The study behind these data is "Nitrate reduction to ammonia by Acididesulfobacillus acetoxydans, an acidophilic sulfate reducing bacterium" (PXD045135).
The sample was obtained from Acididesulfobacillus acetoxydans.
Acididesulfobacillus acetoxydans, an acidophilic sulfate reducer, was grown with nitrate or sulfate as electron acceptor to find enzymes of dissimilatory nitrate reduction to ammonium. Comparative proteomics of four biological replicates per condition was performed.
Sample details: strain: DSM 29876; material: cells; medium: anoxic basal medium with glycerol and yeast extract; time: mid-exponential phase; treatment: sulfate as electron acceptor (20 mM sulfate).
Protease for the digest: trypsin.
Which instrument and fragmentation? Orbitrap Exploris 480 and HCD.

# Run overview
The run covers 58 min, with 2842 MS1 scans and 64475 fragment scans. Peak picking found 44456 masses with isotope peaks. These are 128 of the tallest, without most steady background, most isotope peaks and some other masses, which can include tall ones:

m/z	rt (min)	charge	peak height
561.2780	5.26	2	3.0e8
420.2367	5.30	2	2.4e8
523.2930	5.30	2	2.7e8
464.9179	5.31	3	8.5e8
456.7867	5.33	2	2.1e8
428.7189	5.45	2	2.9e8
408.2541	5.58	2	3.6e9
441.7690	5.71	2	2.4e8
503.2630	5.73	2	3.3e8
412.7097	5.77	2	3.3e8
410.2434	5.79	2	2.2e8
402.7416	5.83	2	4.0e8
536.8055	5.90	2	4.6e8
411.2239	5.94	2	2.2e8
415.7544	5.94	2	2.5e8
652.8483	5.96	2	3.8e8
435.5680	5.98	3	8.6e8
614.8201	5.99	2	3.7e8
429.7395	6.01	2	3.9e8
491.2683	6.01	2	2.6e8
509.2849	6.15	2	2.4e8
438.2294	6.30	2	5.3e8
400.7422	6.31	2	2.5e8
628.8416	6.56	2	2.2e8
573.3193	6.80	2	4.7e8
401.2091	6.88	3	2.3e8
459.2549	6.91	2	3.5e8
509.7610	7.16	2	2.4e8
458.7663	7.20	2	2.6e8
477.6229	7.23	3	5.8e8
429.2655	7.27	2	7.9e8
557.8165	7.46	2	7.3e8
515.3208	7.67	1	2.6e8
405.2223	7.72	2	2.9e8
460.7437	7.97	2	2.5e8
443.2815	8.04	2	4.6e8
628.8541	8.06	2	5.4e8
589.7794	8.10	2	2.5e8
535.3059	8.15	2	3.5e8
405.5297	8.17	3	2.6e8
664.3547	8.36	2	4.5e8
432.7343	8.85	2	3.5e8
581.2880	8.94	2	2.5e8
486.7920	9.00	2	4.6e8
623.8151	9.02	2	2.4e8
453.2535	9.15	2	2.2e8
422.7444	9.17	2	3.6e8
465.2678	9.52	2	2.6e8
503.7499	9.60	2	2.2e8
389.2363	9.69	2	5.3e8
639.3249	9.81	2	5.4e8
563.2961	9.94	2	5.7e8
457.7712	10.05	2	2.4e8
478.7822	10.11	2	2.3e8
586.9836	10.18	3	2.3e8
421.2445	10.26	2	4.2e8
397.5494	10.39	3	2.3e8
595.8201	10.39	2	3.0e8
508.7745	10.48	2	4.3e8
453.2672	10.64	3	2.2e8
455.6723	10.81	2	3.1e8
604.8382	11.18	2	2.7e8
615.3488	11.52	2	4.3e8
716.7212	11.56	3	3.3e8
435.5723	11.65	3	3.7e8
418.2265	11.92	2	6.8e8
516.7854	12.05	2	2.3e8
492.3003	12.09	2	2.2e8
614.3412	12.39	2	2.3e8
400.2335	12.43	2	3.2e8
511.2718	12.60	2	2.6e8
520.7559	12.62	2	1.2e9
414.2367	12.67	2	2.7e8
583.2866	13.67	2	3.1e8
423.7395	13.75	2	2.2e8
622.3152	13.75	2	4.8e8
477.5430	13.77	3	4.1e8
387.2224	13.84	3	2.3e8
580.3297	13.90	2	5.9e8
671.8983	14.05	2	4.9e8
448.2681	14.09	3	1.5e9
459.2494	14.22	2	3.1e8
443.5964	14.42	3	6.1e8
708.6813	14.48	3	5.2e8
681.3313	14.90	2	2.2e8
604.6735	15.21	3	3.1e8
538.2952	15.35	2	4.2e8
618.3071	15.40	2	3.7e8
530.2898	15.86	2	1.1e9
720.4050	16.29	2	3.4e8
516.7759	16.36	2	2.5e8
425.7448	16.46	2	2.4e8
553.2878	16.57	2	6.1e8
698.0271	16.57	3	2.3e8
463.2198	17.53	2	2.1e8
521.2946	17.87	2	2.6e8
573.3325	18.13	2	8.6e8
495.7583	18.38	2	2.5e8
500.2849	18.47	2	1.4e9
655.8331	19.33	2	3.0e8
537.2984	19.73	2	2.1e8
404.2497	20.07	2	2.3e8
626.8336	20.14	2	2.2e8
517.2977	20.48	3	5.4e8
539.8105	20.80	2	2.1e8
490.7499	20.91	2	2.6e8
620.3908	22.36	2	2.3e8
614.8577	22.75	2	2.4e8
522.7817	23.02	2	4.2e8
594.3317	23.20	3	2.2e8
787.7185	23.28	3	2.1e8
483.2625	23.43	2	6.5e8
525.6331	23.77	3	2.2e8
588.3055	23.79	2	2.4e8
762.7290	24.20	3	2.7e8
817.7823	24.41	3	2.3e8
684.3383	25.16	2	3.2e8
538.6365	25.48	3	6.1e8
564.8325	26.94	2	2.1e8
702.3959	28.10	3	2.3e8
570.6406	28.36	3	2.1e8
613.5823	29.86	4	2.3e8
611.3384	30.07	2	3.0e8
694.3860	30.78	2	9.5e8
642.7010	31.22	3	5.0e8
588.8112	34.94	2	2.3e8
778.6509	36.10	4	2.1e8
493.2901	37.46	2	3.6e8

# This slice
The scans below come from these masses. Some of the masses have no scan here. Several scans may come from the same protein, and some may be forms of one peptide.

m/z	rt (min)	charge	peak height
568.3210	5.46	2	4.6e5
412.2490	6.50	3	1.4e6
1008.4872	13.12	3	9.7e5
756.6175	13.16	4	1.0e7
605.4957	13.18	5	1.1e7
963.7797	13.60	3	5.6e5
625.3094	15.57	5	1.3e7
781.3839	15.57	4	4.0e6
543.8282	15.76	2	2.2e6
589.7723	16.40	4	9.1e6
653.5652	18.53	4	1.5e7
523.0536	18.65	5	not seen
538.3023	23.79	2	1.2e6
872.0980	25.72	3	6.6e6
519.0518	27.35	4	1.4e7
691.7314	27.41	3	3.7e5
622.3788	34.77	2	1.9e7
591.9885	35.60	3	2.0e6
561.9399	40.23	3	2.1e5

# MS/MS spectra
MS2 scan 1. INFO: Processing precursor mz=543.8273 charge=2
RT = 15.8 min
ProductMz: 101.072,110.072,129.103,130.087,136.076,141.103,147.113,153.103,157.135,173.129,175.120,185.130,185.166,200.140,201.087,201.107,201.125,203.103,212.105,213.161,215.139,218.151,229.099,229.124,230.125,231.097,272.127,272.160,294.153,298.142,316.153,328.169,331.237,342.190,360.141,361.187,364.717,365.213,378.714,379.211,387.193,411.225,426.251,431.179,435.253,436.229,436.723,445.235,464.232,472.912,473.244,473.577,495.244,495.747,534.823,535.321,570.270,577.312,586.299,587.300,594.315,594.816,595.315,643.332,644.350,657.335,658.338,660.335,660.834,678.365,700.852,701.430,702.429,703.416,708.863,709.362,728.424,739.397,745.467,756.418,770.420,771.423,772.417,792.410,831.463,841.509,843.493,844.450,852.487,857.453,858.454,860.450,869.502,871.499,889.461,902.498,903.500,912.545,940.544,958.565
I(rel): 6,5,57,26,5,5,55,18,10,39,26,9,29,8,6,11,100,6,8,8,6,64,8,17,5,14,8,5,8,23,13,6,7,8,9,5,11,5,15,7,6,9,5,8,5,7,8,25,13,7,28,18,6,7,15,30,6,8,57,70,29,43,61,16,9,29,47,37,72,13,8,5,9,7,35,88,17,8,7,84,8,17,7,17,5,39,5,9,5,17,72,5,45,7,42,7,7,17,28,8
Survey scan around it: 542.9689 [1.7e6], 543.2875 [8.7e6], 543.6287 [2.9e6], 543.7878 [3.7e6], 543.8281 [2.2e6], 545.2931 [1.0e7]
Candidate: QGRPFGLIAK [almost certain]
Protein: G5 domain protein (DEACI_3473, A0A8S0WI00)
Peaks accounted for: a1 101.072; y1-H2O 129.103; y1-NH3 130.087; y1 147.113; y2-H2O 200.140; y2-NH3 201.125; y2 218.151; y3 331.237; b3 342.190; y7-NH3^2 364.717; b7^2 378.714; b8-H2O^2 426.251; b8^2 435.253; p-H2O^2 534.823; p-NH3^2 535.321; b5 586.299; b6 643.332; y7-NH3 728.424; b7-NH3 739.397; y7 745.467; b7 756.418; a8 841.509; b8-NH3 852.487; b8 869.502; a9 912.545; b9 940.544
Further peaks fit a co-eluting peptide: DISLAPQGER, 2+, precursor 543.29. Ions: y1 175.120; b3 316.153; y3 361.187; y6 657.335; y7 770.420; y8 857.453

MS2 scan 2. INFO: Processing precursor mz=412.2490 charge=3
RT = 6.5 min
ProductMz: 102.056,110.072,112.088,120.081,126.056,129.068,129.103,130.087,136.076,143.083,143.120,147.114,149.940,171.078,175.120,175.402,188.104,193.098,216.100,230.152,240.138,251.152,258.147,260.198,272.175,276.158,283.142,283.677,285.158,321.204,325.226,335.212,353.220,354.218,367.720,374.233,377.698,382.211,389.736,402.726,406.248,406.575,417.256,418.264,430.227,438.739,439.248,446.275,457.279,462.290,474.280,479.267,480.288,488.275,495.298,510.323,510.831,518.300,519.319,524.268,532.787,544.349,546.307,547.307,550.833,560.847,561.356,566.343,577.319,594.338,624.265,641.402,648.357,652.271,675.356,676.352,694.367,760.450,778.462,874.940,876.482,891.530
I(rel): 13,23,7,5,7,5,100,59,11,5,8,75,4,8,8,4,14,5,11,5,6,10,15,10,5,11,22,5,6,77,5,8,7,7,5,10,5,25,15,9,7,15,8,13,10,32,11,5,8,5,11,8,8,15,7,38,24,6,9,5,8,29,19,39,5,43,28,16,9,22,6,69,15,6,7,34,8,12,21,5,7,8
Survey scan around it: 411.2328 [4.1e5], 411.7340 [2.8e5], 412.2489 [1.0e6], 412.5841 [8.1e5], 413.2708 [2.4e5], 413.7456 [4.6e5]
Candidate: NTKLHPGQVIK [almost certain]
Protein: G5 domain protein (DEACI_3473, A0A8S0WI00)
Peaks accounted for: imm. H 110.072; y1-H2O 129.103; y1-NH3 130.087; y1 147.114; a2 188.104; b2 216.100; internal-TK 230.152; internal-LH 251.152; y2 260.198; internal-PGQ 283.142; internal-GQV 285.158; y6^2 321.204; y10^3 374.233; internal-PGQV 382.211; y7^2 389.736; p-H2O^3 406.248; p-NH3^3 406.575; b8-NH3^2 430.227; b8^2 438.739; y8^2 446.275; b4 457.279; b9-H2O^2 479.267; b9^2 488.275; internal-PGQVI 495.298; y9^2 510.323; y5 544.349; y10^2 560.847; a5 566.343; b5-NH3 577.319; b5 594.338; y6 641.402; y7 778.462; b8 876.482

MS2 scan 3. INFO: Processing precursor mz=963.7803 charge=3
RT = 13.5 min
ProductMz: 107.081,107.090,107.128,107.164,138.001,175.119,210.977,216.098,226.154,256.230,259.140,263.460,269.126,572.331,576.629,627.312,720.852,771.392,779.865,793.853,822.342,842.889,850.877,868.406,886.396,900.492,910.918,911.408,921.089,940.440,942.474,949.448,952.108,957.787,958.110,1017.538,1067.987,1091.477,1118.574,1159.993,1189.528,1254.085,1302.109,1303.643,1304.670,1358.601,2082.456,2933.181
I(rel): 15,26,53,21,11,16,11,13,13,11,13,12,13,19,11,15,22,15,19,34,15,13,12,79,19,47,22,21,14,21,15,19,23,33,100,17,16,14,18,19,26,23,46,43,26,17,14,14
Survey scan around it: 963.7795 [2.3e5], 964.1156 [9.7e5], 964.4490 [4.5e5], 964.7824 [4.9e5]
Candidate: AGSAPKDQAQDQETHGGATSSAAEHFLR plus a sodium ion in place of a proton (+21.982 Da), site not determined [highly likely]
Protein: YvlB/LiaX N-terminal domain-containing protein (DEACI_0703, A0A8S0WLK9)
Peaks accounted for: y1 175.119; b3 216.098; internal-PK 226.154; b4-H2O 269.126; y4 572.331; b7 627.312; y14^2 720.852; y15^2 771.392; b15^2 793.853; b16^2 822.342; b17^2 850.877; b18^2 886.396; y17^2 910.918; y26^3 921.089; p-H2O^3 957.787; p-NH3^3 958.110; y20^2 1067.987; y10 1118.574; y22^2 1189.528; y24^2 1302.109; y13 1303.643

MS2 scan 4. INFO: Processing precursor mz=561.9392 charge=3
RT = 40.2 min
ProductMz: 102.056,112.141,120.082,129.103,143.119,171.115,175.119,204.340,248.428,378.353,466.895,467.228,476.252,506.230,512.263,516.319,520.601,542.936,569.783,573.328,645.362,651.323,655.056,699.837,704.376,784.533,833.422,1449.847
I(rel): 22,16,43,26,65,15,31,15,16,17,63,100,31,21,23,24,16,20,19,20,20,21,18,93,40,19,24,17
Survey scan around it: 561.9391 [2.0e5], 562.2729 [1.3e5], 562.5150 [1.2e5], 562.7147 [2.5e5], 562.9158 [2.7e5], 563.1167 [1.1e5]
Candidate: GLDPYDINIEELVR, carrying a calcium ion in place of two protons (+37.947 Da) at an undetermined site [about even]
Protein: YvlB/LiaX N-terminal domain-containing protein (DEACI_0703, A0A8S0WLK9), if the peptide is right
Peaks accounted for: imm. E 102.056; a2 143.119; b2 171.115; y1 175.119; y11^3 466.895; y11^3+i 467.228; internal-YDIN 506.230; y8^2 512.263; y4 516.319; y13^3 542.936; y9^2 569.783; y10^2 651.323; y11^2 699.837

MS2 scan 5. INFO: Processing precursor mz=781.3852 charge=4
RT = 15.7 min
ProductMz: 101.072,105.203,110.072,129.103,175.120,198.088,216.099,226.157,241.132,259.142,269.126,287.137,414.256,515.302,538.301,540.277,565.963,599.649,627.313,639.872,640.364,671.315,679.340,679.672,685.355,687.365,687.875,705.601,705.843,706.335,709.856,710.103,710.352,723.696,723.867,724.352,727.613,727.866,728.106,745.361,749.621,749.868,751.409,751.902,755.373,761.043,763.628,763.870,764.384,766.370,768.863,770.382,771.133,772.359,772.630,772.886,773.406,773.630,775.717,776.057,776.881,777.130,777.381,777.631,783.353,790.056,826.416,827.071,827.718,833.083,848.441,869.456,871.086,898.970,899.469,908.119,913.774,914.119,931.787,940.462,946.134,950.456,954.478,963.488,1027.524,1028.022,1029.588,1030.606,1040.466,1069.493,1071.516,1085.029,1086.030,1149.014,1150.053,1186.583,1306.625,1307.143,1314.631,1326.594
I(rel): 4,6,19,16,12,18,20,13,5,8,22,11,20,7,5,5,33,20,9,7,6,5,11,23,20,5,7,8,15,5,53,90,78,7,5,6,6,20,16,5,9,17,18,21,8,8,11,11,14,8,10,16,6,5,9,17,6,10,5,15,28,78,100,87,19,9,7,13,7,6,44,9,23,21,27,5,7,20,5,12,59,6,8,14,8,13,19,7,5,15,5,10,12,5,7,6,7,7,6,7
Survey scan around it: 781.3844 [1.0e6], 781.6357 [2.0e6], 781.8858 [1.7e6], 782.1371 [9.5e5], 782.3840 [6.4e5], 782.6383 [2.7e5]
Relative to scan 3, the neutral mass is about 233.19 Da heavier. Recurring here: that scan's b3, b7 and y1. Shifted by that mass, divided by the ion's charge: scan 3's y17^2 to 1027.524 (y19^2 here).
Candidate: AGSAPKDQAQDQETHGGATSSAAEHFLRVR [almost certain]
Protein: YvlB/LiaX N-terminal domain-containing protein (DEACI_0703, A0A8S0WLK9)
Peaks accounted for: a2 101.072; imm. H 110.072; y1 175.120; b3-H2O 198.088; b3 216.099; a4 259.142; b4-H2O 269.126; b4 287.137; y6^2 414.256; internal-PKDQA 540.277; y16^3 565.963; y17^3 599.649; b7 627.313; y19^3 685.355; y12^2 687.365; y20^3 723.696; y27^4 727.613; y27^4+i 727.866; y14^2 751.409; b8 755.373; y29^4 763.628; y21^3 766.370; p-H2O^4 776.881; p-NH3^4 777.130; p-NH3^4+i 777.381; p-NH3^4+2i 777.631; y22^3 790.056; b9 826.416; y16^2 848.441; y24^3 871.086; y17^2 898.970; y17^2+i 899.469; y25^3 913.774; y26^3 946.134; b28^3 950.456; b10 954.478; y18^2 963.488; y19^2 1027.524; y19^2+i 1028.022; b11 1069.493; y20^2 1085.029; b13 1326.594

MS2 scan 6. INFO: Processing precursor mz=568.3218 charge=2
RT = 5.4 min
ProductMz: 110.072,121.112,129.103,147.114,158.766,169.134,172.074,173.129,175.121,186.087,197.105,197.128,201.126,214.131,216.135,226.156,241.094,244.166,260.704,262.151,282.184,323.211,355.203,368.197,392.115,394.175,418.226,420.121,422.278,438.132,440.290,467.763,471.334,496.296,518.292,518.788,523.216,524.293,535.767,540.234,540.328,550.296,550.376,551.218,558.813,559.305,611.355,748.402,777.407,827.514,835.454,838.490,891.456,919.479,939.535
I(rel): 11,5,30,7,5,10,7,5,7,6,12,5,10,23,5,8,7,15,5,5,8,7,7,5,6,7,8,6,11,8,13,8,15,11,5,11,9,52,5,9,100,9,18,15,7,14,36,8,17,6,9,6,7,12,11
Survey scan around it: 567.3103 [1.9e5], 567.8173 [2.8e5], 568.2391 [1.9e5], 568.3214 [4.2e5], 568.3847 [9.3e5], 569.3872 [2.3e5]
Candidate: VTVSHPAQAPK at M+1 [almost certain]
Protein: G5 domain protein (DEACI_3473, A0A8S0WI00)
Peaks accounted for: imm. H 110.072; y1-H2O 129.103; y1 147.114; a2 173.129; b2 201.126; y2-H2O 226.156; y2 244.166; b3-H2O 282.184; internal-PAQA 368.197; y8^2 418.226; y9^2 467.763; a5 496.296; y10^2 518.292; b5 524.293; p-H2O^2 558.813; p-NH3^2 559.305; y6 611.355; y7 748.402; y8 835.454; b9 891.456

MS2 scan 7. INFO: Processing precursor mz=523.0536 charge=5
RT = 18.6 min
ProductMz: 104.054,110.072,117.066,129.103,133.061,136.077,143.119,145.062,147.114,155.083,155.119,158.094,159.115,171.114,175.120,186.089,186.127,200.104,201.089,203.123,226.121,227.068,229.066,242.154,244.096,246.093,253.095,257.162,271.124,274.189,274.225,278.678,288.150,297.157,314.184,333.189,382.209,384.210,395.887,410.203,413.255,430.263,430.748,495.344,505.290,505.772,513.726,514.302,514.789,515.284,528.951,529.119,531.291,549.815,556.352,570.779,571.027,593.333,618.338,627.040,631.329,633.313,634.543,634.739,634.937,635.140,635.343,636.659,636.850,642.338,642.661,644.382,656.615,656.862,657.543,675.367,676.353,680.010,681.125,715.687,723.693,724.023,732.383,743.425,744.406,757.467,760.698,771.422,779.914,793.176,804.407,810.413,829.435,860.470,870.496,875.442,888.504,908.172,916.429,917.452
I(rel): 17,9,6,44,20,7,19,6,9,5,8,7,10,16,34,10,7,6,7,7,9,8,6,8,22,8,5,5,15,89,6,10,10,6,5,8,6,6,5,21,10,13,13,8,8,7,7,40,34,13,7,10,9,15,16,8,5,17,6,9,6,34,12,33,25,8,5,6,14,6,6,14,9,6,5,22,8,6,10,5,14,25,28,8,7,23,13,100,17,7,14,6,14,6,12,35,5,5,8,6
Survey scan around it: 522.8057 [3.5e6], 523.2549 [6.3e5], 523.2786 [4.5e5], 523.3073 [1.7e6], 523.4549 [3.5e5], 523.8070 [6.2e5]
Compared with scan 5, this peptide measures about 511.28 Da lighter. Recurring here: scan 5's y1 and y20^3. Moved by the same mass: that scan's b8 to 244.096 (b2 here).
Candidate: DQAQDQETHGGATSSAAEHFLRVR [highly likely]
Protein: YvlB/LiaX N-terminal domain-containing protein (DEACI_0703, A0A8S0WLK9)
Peaks accounted for: imm. H 110.072; y1-NH3 158.094; y1 175.120; internal-GGA 186.089; b2-NH3 227.068; b2 244.096; y2-NH3 257.162; y2 274.189; y10^3 395.887; y8-H2O^2 505.290; y8^2 514.302; y9^2 549.815; y10^2 593.333; y11^2 636.850; y18^3 642.661; y20^3 723.693; y20^3+i 724.023; y15^2 779.914
Further peaks fit a co-eluting peptide: MRLLGAEVR, 2+, precursor 522.81. Ions: b2 288.150; y5 531.291; y6 644.382; y7 757.467; b7 771.422; b8 870.496

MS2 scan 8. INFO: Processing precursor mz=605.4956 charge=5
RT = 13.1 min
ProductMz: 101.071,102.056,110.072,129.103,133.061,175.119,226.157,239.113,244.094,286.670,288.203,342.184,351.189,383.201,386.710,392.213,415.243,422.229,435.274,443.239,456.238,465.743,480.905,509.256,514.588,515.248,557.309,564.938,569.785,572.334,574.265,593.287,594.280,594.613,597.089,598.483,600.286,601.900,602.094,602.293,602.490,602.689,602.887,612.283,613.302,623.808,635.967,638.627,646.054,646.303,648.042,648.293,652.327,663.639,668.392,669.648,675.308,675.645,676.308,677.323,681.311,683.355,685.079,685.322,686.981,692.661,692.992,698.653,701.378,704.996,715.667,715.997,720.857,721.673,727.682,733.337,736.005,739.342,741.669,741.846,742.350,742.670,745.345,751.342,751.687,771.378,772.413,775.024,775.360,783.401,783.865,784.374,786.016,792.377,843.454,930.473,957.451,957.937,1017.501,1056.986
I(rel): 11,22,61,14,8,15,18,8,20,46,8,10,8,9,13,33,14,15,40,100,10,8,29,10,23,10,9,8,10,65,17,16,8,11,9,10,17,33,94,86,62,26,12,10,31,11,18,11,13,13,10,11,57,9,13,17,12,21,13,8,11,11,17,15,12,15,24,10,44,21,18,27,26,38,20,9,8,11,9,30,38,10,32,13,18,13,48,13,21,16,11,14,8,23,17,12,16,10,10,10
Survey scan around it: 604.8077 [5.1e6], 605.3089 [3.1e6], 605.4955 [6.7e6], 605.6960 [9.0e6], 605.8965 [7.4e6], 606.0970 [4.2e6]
Against scan 3, this peptide measures about 134.12 Da heavier. Recurring here: that scan's y1, y4, y14^2 and y15^2.
Candidate: RAGSAPKDQAQDQETHGGATSSAAEHFLR [almost certain]
Protein: YvlB/LiaX N-terminal domain-containing protein (DEACI_0703, A0A8S0WLK9)
Peaks accounted for: imm. Q 101.071; imm. E 102.056; imm. H 110.072; y1 175.119; internal-PK 226.157; internal-TH 239.113; internal-DQ 244.094; y4^2 286.670; y2 288.203; y5-H2O^2 342.184; y5^2 351.189; b8-H2O^2 383.201; y6^2 386.710; b8^2 392.213; a5 415.243; y7^2 422.229; y3 435.274; b5 443.239; b9^2 456.238; y8^2 465.743; y14^3 480.905; y9^2 509.256; y15^3 514.588; y4 572.334; b16^3 574.265; b17^3 593.287; y17^3 600.286; p-H2O^5 601.900; p-NH3^5 602.094; p-NH3^5+i 602.293; p-NH3^5+2i 602.490; p-NH3^5+3i 602.689; b18^3 612.283; b12^2 613.302; y12^2 623.808; b19^3 635.967; y18^3 638.627; y13^2 652.327; b7 668.392; b20^3 669.648; b13^2 677.323; y19^3 681.311; y5-H2O 683.355; b21^3 698.653; y5 701.378; y20^3 704.996; y14^2 720.857; b22^3 727.682; b14-NH3^2 733.337; b14^2 741.846; b14^2+i 742.350; b23^3 751.342; y15^2 771.378; y6 772.413; b24^3 775.024; b24^3+i 775.360; b8 783.401; b15-NH3^2 783.865; y22^3 786.016; b15^2 792.377; y7 843.454; y8 930.473; y18^2 957.451; y9 1017.501; y20^2 1056.986

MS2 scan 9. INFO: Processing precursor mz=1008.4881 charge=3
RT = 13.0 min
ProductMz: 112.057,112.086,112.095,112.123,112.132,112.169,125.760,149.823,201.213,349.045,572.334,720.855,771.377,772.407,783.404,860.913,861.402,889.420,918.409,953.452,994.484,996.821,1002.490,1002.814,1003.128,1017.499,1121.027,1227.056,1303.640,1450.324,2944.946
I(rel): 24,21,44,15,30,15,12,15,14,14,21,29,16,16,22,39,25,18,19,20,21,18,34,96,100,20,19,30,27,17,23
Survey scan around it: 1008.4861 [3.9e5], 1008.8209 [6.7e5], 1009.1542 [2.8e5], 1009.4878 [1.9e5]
Same neutral mass as scan 8, in a different charge state and at about the same time. Shared peaks include scan 8's b8, y4, y6, y9, y14^2 and y15^2.
Candidate: RAGSAPKDQAQDQETHGGATSSAAEHFLR [highly likely]
Protein: YvlB/LiaX N-terminal domain-containing protein (DEACI_0703, A0A8S0WLK9)
Peaks accounted for: imm. R-NH3 112.086; y4 572.334; y14^2 720.855; y15^2 771.377; y6 772.407; b8 783.404; b16^2 860.913; b17^2 889.420; b19^2 953.452; p-H2O^3 1002.490; p-NH3^3 1002.814; y9 1017.499; y21^2 1121.027; y13 1303.640

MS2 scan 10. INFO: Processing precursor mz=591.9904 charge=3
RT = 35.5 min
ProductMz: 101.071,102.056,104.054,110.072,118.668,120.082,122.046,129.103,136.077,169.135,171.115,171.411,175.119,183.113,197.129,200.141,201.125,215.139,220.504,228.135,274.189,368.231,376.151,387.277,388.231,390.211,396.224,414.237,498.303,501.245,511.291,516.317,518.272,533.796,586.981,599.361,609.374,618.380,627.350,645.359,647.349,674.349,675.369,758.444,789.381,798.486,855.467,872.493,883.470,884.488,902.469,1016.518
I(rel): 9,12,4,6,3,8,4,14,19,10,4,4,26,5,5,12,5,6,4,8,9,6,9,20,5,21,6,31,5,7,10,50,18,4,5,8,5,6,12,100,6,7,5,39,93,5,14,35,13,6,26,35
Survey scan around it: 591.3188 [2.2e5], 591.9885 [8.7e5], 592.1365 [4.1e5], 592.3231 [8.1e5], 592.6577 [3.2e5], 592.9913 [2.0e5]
Candidate: KGLDPYDINIEELVR [almost certain]
Protein: YvlB/LiaX N-terminal domain-containing protein (DEACI_0703, A0A8S0WLK9)
Peaks accounted for: imm. E 102.056; imm. Y 136.077; internal-GL 171.115; y1 175.119; internal-IN-CO 200.141; internal-IN 228.135; y2 274.189; internal-DPY 376.151; y3 387.277; b4-H2O 396.224; b4 414.237; y4-H2O 498.303; b5 511.291; y4 516.317; y5-H2O 627.350; y5 645.359; b6 674.349; y6 758.444; b7 789.381; y7-NH3 855.467; y7 872.493; b8 902.469; b9 1016.518

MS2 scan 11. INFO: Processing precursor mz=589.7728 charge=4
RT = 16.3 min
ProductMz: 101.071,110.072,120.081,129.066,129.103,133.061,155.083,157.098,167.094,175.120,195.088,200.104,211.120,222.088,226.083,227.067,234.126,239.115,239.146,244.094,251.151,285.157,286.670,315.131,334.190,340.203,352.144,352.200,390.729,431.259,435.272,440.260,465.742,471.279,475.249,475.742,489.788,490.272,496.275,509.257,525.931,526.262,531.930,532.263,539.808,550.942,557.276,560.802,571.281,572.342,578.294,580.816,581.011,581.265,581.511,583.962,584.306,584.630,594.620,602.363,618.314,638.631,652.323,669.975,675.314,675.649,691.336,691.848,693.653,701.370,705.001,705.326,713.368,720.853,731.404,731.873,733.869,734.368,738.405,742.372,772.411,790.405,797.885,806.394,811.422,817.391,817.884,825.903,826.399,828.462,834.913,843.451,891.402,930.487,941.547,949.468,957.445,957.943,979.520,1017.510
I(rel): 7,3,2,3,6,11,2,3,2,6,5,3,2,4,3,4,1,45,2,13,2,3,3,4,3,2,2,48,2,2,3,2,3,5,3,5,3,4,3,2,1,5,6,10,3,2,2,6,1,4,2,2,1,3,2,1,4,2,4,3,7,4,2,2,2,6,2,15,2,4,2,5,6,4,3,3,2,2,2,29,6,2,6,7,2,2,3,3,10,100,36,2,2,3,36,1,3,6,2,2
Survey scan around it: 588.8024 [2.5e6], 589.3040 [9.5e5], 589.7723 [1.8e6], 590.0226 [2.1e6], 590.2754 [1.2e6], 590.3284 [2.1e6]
Compared with scan 7, the neutral mass is about 255.17 Da lighter. The peaks in common include that scan's b2 and y1. Moved by the same mass, divided by the ion's charge: that scan's y10^2 to 465.742 (y8^2 here), y11^2 to 509.257 (y9^2 here), y15^2 to 652.323 (y13^2 here), y20^3 to 638.631 (y18^3 here).
Candidate: DQAQDQETHGGATSSAAEHFLR [highly likely]
Protein: YvlB/LiaX N-terminal domain-containing protein (DEACI_0703, A0A8S0WLK9)
Peaks accounted for: imm. Q 101.071; imm. H 110.072; imm. F 120.081; y1 175.120; b2-H2O 226.083; b2-NH3 227.067; b2 244.094; y4^2 286.670; b3 315.131; y3 435.272; y8^2 465.742; y9^2 509.257; y4 572.342; y18^3 638.631; y13^2 652.323; y5 701.370; y20^3 705.001; y14^2 720.853; y6 772.411; y7 843.451; y17-NH3^2 891.402; y8 930.487; y18^2 957.445; y18^2+i 957.943; y9 1017.510
Further peaks fit a co-eluting peptide: THLPEGVLTGR, 2+, precursor 590.33. Ions: b2 239.115; b3 352.200; b5 578.294; y6 602.363; y7 731.404; y8 828.462; y9 941.547

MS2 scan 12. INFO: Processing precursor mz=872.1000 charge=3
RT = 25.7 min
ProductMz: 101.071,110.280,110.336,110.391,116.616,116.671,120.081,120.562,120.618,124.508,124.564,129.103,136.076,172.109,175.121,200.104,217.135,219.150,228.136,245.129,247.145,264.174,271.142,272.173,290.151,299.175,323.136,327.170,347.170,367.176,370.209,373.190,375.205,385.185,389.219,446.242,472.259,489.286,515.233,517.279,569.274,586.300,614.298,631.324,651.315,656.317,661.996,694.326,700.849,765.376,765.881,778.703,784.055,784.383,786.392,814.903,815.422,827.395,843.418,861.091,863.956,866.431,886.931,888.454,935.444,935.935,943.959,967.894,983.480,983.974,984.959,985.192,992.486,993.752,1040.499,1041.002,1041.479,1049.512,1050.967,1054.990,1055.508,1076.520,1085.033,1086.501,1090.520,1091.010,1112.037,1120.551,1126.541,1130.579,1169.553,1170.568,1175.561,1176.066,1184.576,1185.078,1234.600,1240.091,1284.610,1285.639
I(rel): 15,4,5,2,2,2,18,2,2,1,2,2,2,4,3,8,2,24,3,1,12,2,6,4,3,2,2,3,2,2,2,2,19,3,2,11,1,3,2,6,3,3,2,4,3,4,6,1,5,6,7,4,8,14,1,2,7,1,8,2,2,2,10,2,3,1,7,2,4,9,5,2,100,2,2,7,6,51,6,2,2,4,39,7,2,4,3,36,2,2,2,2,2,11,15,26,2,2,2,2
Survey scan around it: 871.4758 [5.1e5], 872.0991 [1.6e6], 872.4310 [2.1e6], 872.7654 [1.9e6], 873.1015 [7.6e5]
Candidate: FVQAANPNSGVEVSNLGDRFYSSR [almost certain]
Protein: G5 domain protein (DEACI_3473, A0A8S0WI00)
Peaks accounted for: imm. Q 101.071; imm. F 120.081; imm. Y 136.076; internal-QA-CO 172.109; y1 175.121; internal-QA 200.104; a2 219.150; internal-VQ 228.136; y2-NH3 245.129; b2 247.145; internal-QAA 271.142; internal-VQA 299.175; internal-VQAA 370.209; b3 375.205; internal-QAAN 385.185; b4 446.242; a5 489.286; b5 517.279; b6-NH3 614.298; b6 631.324; y11^2 651.315; y12^2 700.849; y13^2 765.376; y13^2+i 765.881; y14^2 814.903; y6 815.422; y15^2 843.418; p-NH3^3 866.431; y16^2 886.931; y17-NH3^2 935.444; y17^2 943.959; y18-H2O^2 983.480; y18-NH3^2 983.974; y18^2 992.486; y19-H2O^2 1040.499; y19-NH3^2 1041.002; y19^2 1049.512; y20-NH3^2 1076.520; y20^2 1085.033; y21-NH3^2 1112.037; y21^2 1120.551; y22-H2O^2 1175.561; y22-NH3^2 1176.066; y22^2 1184.576; y22^2+i 1185.078; y11-NH3 1284.610

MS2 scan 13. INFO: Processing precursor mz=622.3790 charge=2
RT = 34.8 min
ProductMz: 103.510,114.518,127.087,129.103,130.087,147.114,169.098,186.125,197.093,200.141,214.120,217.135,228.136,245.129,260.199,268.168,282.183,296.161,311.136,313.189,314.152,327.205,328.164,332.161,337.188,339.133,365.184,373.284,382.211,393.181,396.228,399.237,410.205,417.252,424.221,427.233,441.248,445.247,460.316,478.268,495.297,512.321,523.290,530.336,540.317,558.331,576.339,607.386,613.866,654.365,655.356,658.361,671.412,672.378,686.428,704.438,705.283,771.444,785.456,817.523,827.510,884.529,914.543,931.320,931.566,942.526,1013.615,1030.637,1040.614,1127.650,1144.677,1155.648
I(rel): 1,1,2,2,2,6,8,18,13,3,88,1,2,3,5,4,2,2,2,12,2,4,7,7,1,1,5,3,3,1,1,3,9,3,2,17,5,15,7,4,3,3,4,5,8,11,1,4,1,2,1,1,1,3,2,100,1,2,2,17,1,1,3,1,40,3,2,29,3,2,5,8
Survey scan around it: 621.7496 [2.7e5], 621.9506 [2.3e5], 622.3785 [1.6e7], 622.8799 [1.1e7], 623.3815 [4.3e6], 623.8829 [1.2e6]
Candidate: VNVNIPFSLIK [almost certain]
Protein: YvlB/LiaX N-terminal domain-containing protein (DEACI_0703, A0A8S0WLK9)
Peaks accounted for: y1-H2O 129.103; y1-NH3 130.087; y1 147.114; a2 186.125; b2-NH3 197.093; internal-NI-CO 200.141; b2 214.120; internal-PF-CO 217.135; internal-NI 228.136; internal-PF 245.129; y2 260.199; b3-NH3 296.161; b3 313.189; internal-PFS-H2O 314.152; internal-VNI 327.205; internal-NVN 328.164; internal-PFS 332.161; y3 373.284; a4 399.237; b4-NH3 410.205; b4 427.233; internal-NVNI 441.248; internal-IPFS 445.247; y4 460.316; a5 512.321; b5-NH3 523.290; b5 540.317; internal-PFSLI 558.331; y5 607.386; p-NH3^2 613.866; y6-H2O 686.428; y6 704.438; y7 817.523; y8-NH3 914.543; y8 931.566; y9-NH3 1013.615; y9 1030.637; y10-NH3 1127.650; y10 1144.677

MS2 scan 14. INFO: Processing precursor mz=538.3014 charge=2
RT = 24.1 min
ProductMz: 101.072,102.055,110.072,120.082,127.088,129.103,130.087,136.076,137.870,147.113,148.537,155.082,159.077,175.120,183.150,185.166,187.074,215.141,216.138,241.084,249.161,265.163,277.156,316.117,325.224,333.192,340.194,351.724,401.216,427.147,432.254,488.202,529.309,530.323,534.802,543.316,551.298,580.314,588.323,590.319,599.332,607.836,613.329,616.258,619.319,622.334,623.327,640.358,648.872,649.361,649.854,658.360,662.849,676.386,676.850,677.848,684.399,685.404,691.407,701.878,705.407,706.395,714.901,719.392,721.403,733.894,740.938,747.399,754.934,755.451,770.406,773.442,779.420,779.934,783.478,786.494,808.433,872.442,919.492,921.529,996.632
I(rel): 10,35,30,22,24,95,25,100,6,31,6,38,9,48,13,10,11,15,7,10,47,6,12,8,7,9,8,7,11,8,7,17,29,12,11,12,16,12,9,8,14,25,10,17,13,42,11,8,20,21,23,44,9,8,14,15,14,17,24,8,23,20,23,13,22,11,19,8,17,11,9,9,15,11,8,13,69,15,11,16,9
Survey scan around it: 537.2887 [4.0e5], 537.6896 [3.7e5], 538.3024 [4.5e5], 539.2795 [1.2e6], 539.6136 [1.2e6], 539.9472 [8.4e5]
Candidate: GPISVAFAASR [almost certain]
Protein: G5 domain protein (DEACI_3473, A0A8S0WI00)
Peaks accounted for: imm. F 120.082; a2 127.088; b2 155.082; y1 175.120; y3 333.192; y5 551.298; y6 622.334; y7 721.403; y8 808.433; y9 921.529

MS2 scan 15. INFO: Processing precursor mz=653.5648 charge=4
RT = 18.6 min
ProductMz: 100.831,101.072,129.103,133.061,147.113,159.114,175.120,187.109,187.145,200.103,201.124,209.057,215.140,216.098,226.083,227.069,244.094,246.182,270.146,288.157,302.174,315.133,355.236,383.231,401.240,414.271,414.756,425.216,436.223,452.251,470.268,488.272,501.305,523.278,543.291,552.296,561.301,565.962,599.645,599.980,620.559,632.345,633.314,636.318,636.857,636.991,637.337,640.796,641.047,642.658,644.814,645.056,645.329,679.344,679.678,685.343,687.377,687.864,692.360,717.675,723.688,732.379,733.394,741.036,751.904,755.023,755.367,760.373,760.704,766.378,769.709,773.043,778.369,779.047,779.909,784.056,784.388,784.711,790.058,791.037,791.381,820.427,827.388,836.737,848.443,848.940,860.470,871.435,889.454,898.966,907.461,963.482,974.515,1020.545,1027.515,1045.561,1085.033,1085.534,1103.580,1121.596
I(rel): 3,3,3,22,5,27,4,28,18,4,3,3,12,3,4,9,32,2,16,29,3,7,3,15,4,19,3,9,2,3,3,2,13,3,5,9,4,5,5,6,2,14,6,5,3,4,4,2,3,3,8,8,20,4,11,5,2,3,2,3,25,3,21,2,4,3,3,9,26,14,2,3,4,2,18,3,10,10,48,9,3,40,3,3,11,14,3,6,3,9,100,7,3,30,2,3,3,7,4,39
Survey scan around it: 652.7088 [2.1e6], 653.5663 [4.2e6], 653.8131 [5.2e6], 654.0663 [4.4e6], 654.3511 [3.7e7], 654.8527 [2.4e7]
Same neutral mass as scan 7, in a different charge state and at about the same time. Recurring here: that scan's b2, y1, y15^2, y18^3 and y20^3.
Candidate: DQAQDQETHGGATSSAAEHFLRVR [highly likely]
Protein: YvlB/LiaX N-terminal domain-containing protein (DEACI_0703, A0A8S0WLK9)
Peaks accounted for: imm. Q 101.072; y1 175.120; a2 216.098; b2-H2O 226.083; b2-NH3 227.069; b2 244.094; b3 315.133; y7-NH3^2 470.268; y16^3 565.962; y17^3 599.645; y17^3+i 599.980; y18^3 642.658; y19^3 685.343; y12^2 687.377; y20^3 723.688; y21^3 766.378; y15^2 779.909; y22^3 790.058; y16^2 848.443; y16^2+i 848.940; y17^2 898.966; y18^2 963.482; y19^2 1027.515; y20^2 1085.033; y20^2+i 1085.534
Further peaks fit a co-eluting peptide: SVTLSSTMSPAVK, 2+, precursor 654.35. Ions: y1 147.113; b2 187.109; y2 246.182; b3 288.157; b4 401.240; y4 414.271; b5 488.272; y5 501.305; y6 632.345; y7 733.394; y8 820.427; y9 907.461; y10 1020.545; y11 1121.596

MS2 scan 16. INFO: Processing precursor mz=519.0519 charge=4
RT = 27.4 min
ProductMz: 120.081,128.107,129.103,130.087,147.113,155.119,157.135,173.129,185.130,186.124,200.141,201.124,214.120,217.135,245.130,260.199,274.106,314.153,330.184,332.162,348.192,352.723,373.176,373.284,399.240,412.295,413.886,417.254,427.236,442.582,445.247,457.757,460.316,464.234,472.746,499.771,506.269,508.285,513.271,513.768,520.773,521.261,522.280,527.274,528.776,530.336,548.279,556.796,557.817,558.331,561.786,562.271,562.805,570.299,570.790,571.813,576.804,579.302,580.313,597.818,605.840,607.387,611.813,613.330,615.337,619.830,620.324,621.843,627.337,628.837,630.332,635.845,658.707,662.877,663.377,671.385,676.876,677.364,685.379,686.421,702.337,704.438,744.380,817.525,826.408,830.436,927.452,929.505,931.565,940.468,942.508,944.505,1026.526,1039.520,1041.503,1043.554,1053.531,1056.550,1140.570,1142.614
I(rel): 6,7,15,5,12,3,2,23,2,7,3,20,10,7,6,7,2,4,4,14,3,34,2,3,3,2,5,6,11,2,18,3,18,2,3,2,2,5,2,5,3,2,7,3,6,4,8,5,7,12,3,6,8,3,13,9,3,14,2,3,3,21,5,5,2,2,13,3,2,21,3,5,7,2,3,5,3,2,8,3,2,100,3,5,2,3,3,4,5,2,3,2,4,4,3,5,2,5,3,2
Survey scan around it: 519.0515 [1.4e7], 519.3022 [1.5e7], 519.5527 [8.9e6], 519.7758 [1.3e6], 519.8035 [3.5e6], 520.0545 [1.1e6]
Compared with scan 13, the neutral mass is about 829.44 Da heavier. Recurring here: scan 13's y1, y2, y3, y4, y5, y6, y7 and y8. Shifted by that mass: that scan's b2 to 1043.554 (b10 here), b3 to 1142.614 (b11 here).
Candidate: VTGDKSNKVNVNIPFSLIK [almost certain]
Protein: YvlB/LiaX N-terminal domain-containing protein (DEACI_0703, A0A8S0WLK9)
Peaks accounted for: imm. F 120.081; y1-H2O 129.103; y1-NH3 130.087; y1 147.113; a2 173.129; internal-VN-CO 186.124; b2 201.124; internal-VN 214.120; internal-PF-CO 217.135; internal-PF 245.130; y2 260.199; internal-TGD 274.106; internal-PFS-H2O 314.153; internal-FSL-H2O 330.184; internal-PFS 332.162; internal-FSL 348.192; y6^2 352.723; b4 373.176; y3 373.284; internal-IPFS 445.247; y4 460.316; b10-H2O^2 513.271; b10-NH3^2 513.768; b10^2 522.280; internal-PFSLI 558.331; b11-H2O^2 562.805; b6-H2O 570.299; b11^2 571.813; y5 607.387; b12-H2O^2 619.830; b12-NH3^2 620.324; b12^2 628.837; y18^3 658.707; b13-NH3^2 676.876; b13^2 685.379; y12^2 686.421; b7 702.337; y6 704.438; y7 817.525; b8 830.436; b9 929.505; y8 931.565; b10-NH3 1026.526; b10 1043.554; b11 1142.614

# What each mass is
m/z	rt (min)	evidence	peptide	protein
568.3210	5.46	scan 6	VTVSHPAQAPK at M+1	G5 domain protein (A0A8S0WI00)
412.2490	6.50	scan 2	NTKLHPGQVIK	G5 domain protein (A0A8S0WI00)
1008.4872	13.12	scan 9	RAGSAPKDQAQDQETHGGATSSAAEHFLR	YvlB/LiaX N-terminal domain-containing protein (A0A8S0WLK9)
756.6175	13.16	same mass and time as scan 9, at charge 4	RAGSAPKDQAQDQETHGGATSSAAEHFLR	YvlB/LiaX N-terminal domain-containing protein (A0A8S0WLK9)
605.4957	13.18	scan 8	RAGSAPKDQAQDQETHGGATSSAAEHFLR	YvlB/LiaX N-terminal domain-containing protein (A0A8S0WLK9)
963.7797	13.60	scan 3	AGSAPKDQAQDQETHGGATSSAAEHFLR and a sodium ion in place of a proton (+21.982 Da), position not fixed by the fragments	YvlB/LiaX N-terminal domain-containing protein (A0A8S0WLK9)
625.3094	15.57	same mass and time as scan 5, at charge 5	AGSAPKDQAQDQETHGGATSSAAEHFLRVR	YvlB/LiaX N-terminal domain-containing protein (A0A8S0WLK9)
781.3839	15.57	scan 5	AGSAPKDQAQDQETHGGATSSAAEHFLRVR	YvlB/LiaX N-terminal domain-containing protein (A0A8S0WLK9)
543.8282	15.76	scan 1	QGRPFGLIAK	G5 domain protein (A0A8S0WI00)
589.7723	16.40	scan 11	DQAQDQETHGGATSSAAEHFLR	YvlB/LiaX N-terminal domain-containing protein (A0A8S0WLK9)
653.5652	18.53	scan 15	DQAQDQETHGGATSSAAEHFLRVR	YvlB/LiaX N-terminal domain-containing protein (A0A8S0WLK9)
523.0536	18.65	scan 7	DQAQDQETHGGATSSAAEHFLRVR	YvlB/LiaX N-terminal domain-containing protein (A0A8S0WLK9)
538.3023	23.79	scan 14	GPISVAFAASR	G5 domain protein (A0A8S0WI00)
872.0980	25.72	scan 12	FVQAANPNSGVEVSNLGDRFYSSR	G5 domain protein (A0A8S0WI00)
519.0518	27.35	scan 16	VTGDKSNKVNVNIPFSLIK	YvlB/LiaX N-terminal domain-containing protein (A0A8S0WLK9)
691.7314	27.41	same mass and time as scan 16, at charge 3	VTGDKSNKVNVNIPFSLIK	YvlB/LiaX N-terminal domain-containing protein (A0A8S0WLK9)
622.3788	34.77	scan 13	VNVNIPFSLIK	YvlB/LiaX N-terminal domain-containing protein (A0A8S0WLK9)
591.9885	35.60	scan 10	KGLDPYDINIEELVR	YvlB/LiaX N-terminal domain-containing protein (A0A8S0WLK9)
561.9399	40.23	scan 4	GLDPYDINIEELVR with a calcium ion in place of two protons (+37.947 Da) (unlocalised) (only a guess)	YvlB/LiaX N-terminal domain-containing protein (A0A8S0WLK9), if the peptide is right

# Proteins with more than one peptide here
- Scans 1, 2, 6, 12 and 14: 5 peptides of G5 domain protein (DEACI_3473, A0A8S0WI00). These scans cover residues 90-100, 183-192, 341-351, 440-450 and 543-566 of its 574 residues.
- Scans 3, 5, 7, 8, 9, 10, 11, 13, 15 and 16: 8 peptides of YvlB/LiaX N-terminal domain-containing protein (DEACI_0703, A0A8S0WLK9). These scans cover residues 45-94 and 118-132 of its 162 residues. Scan 4 may belong here too.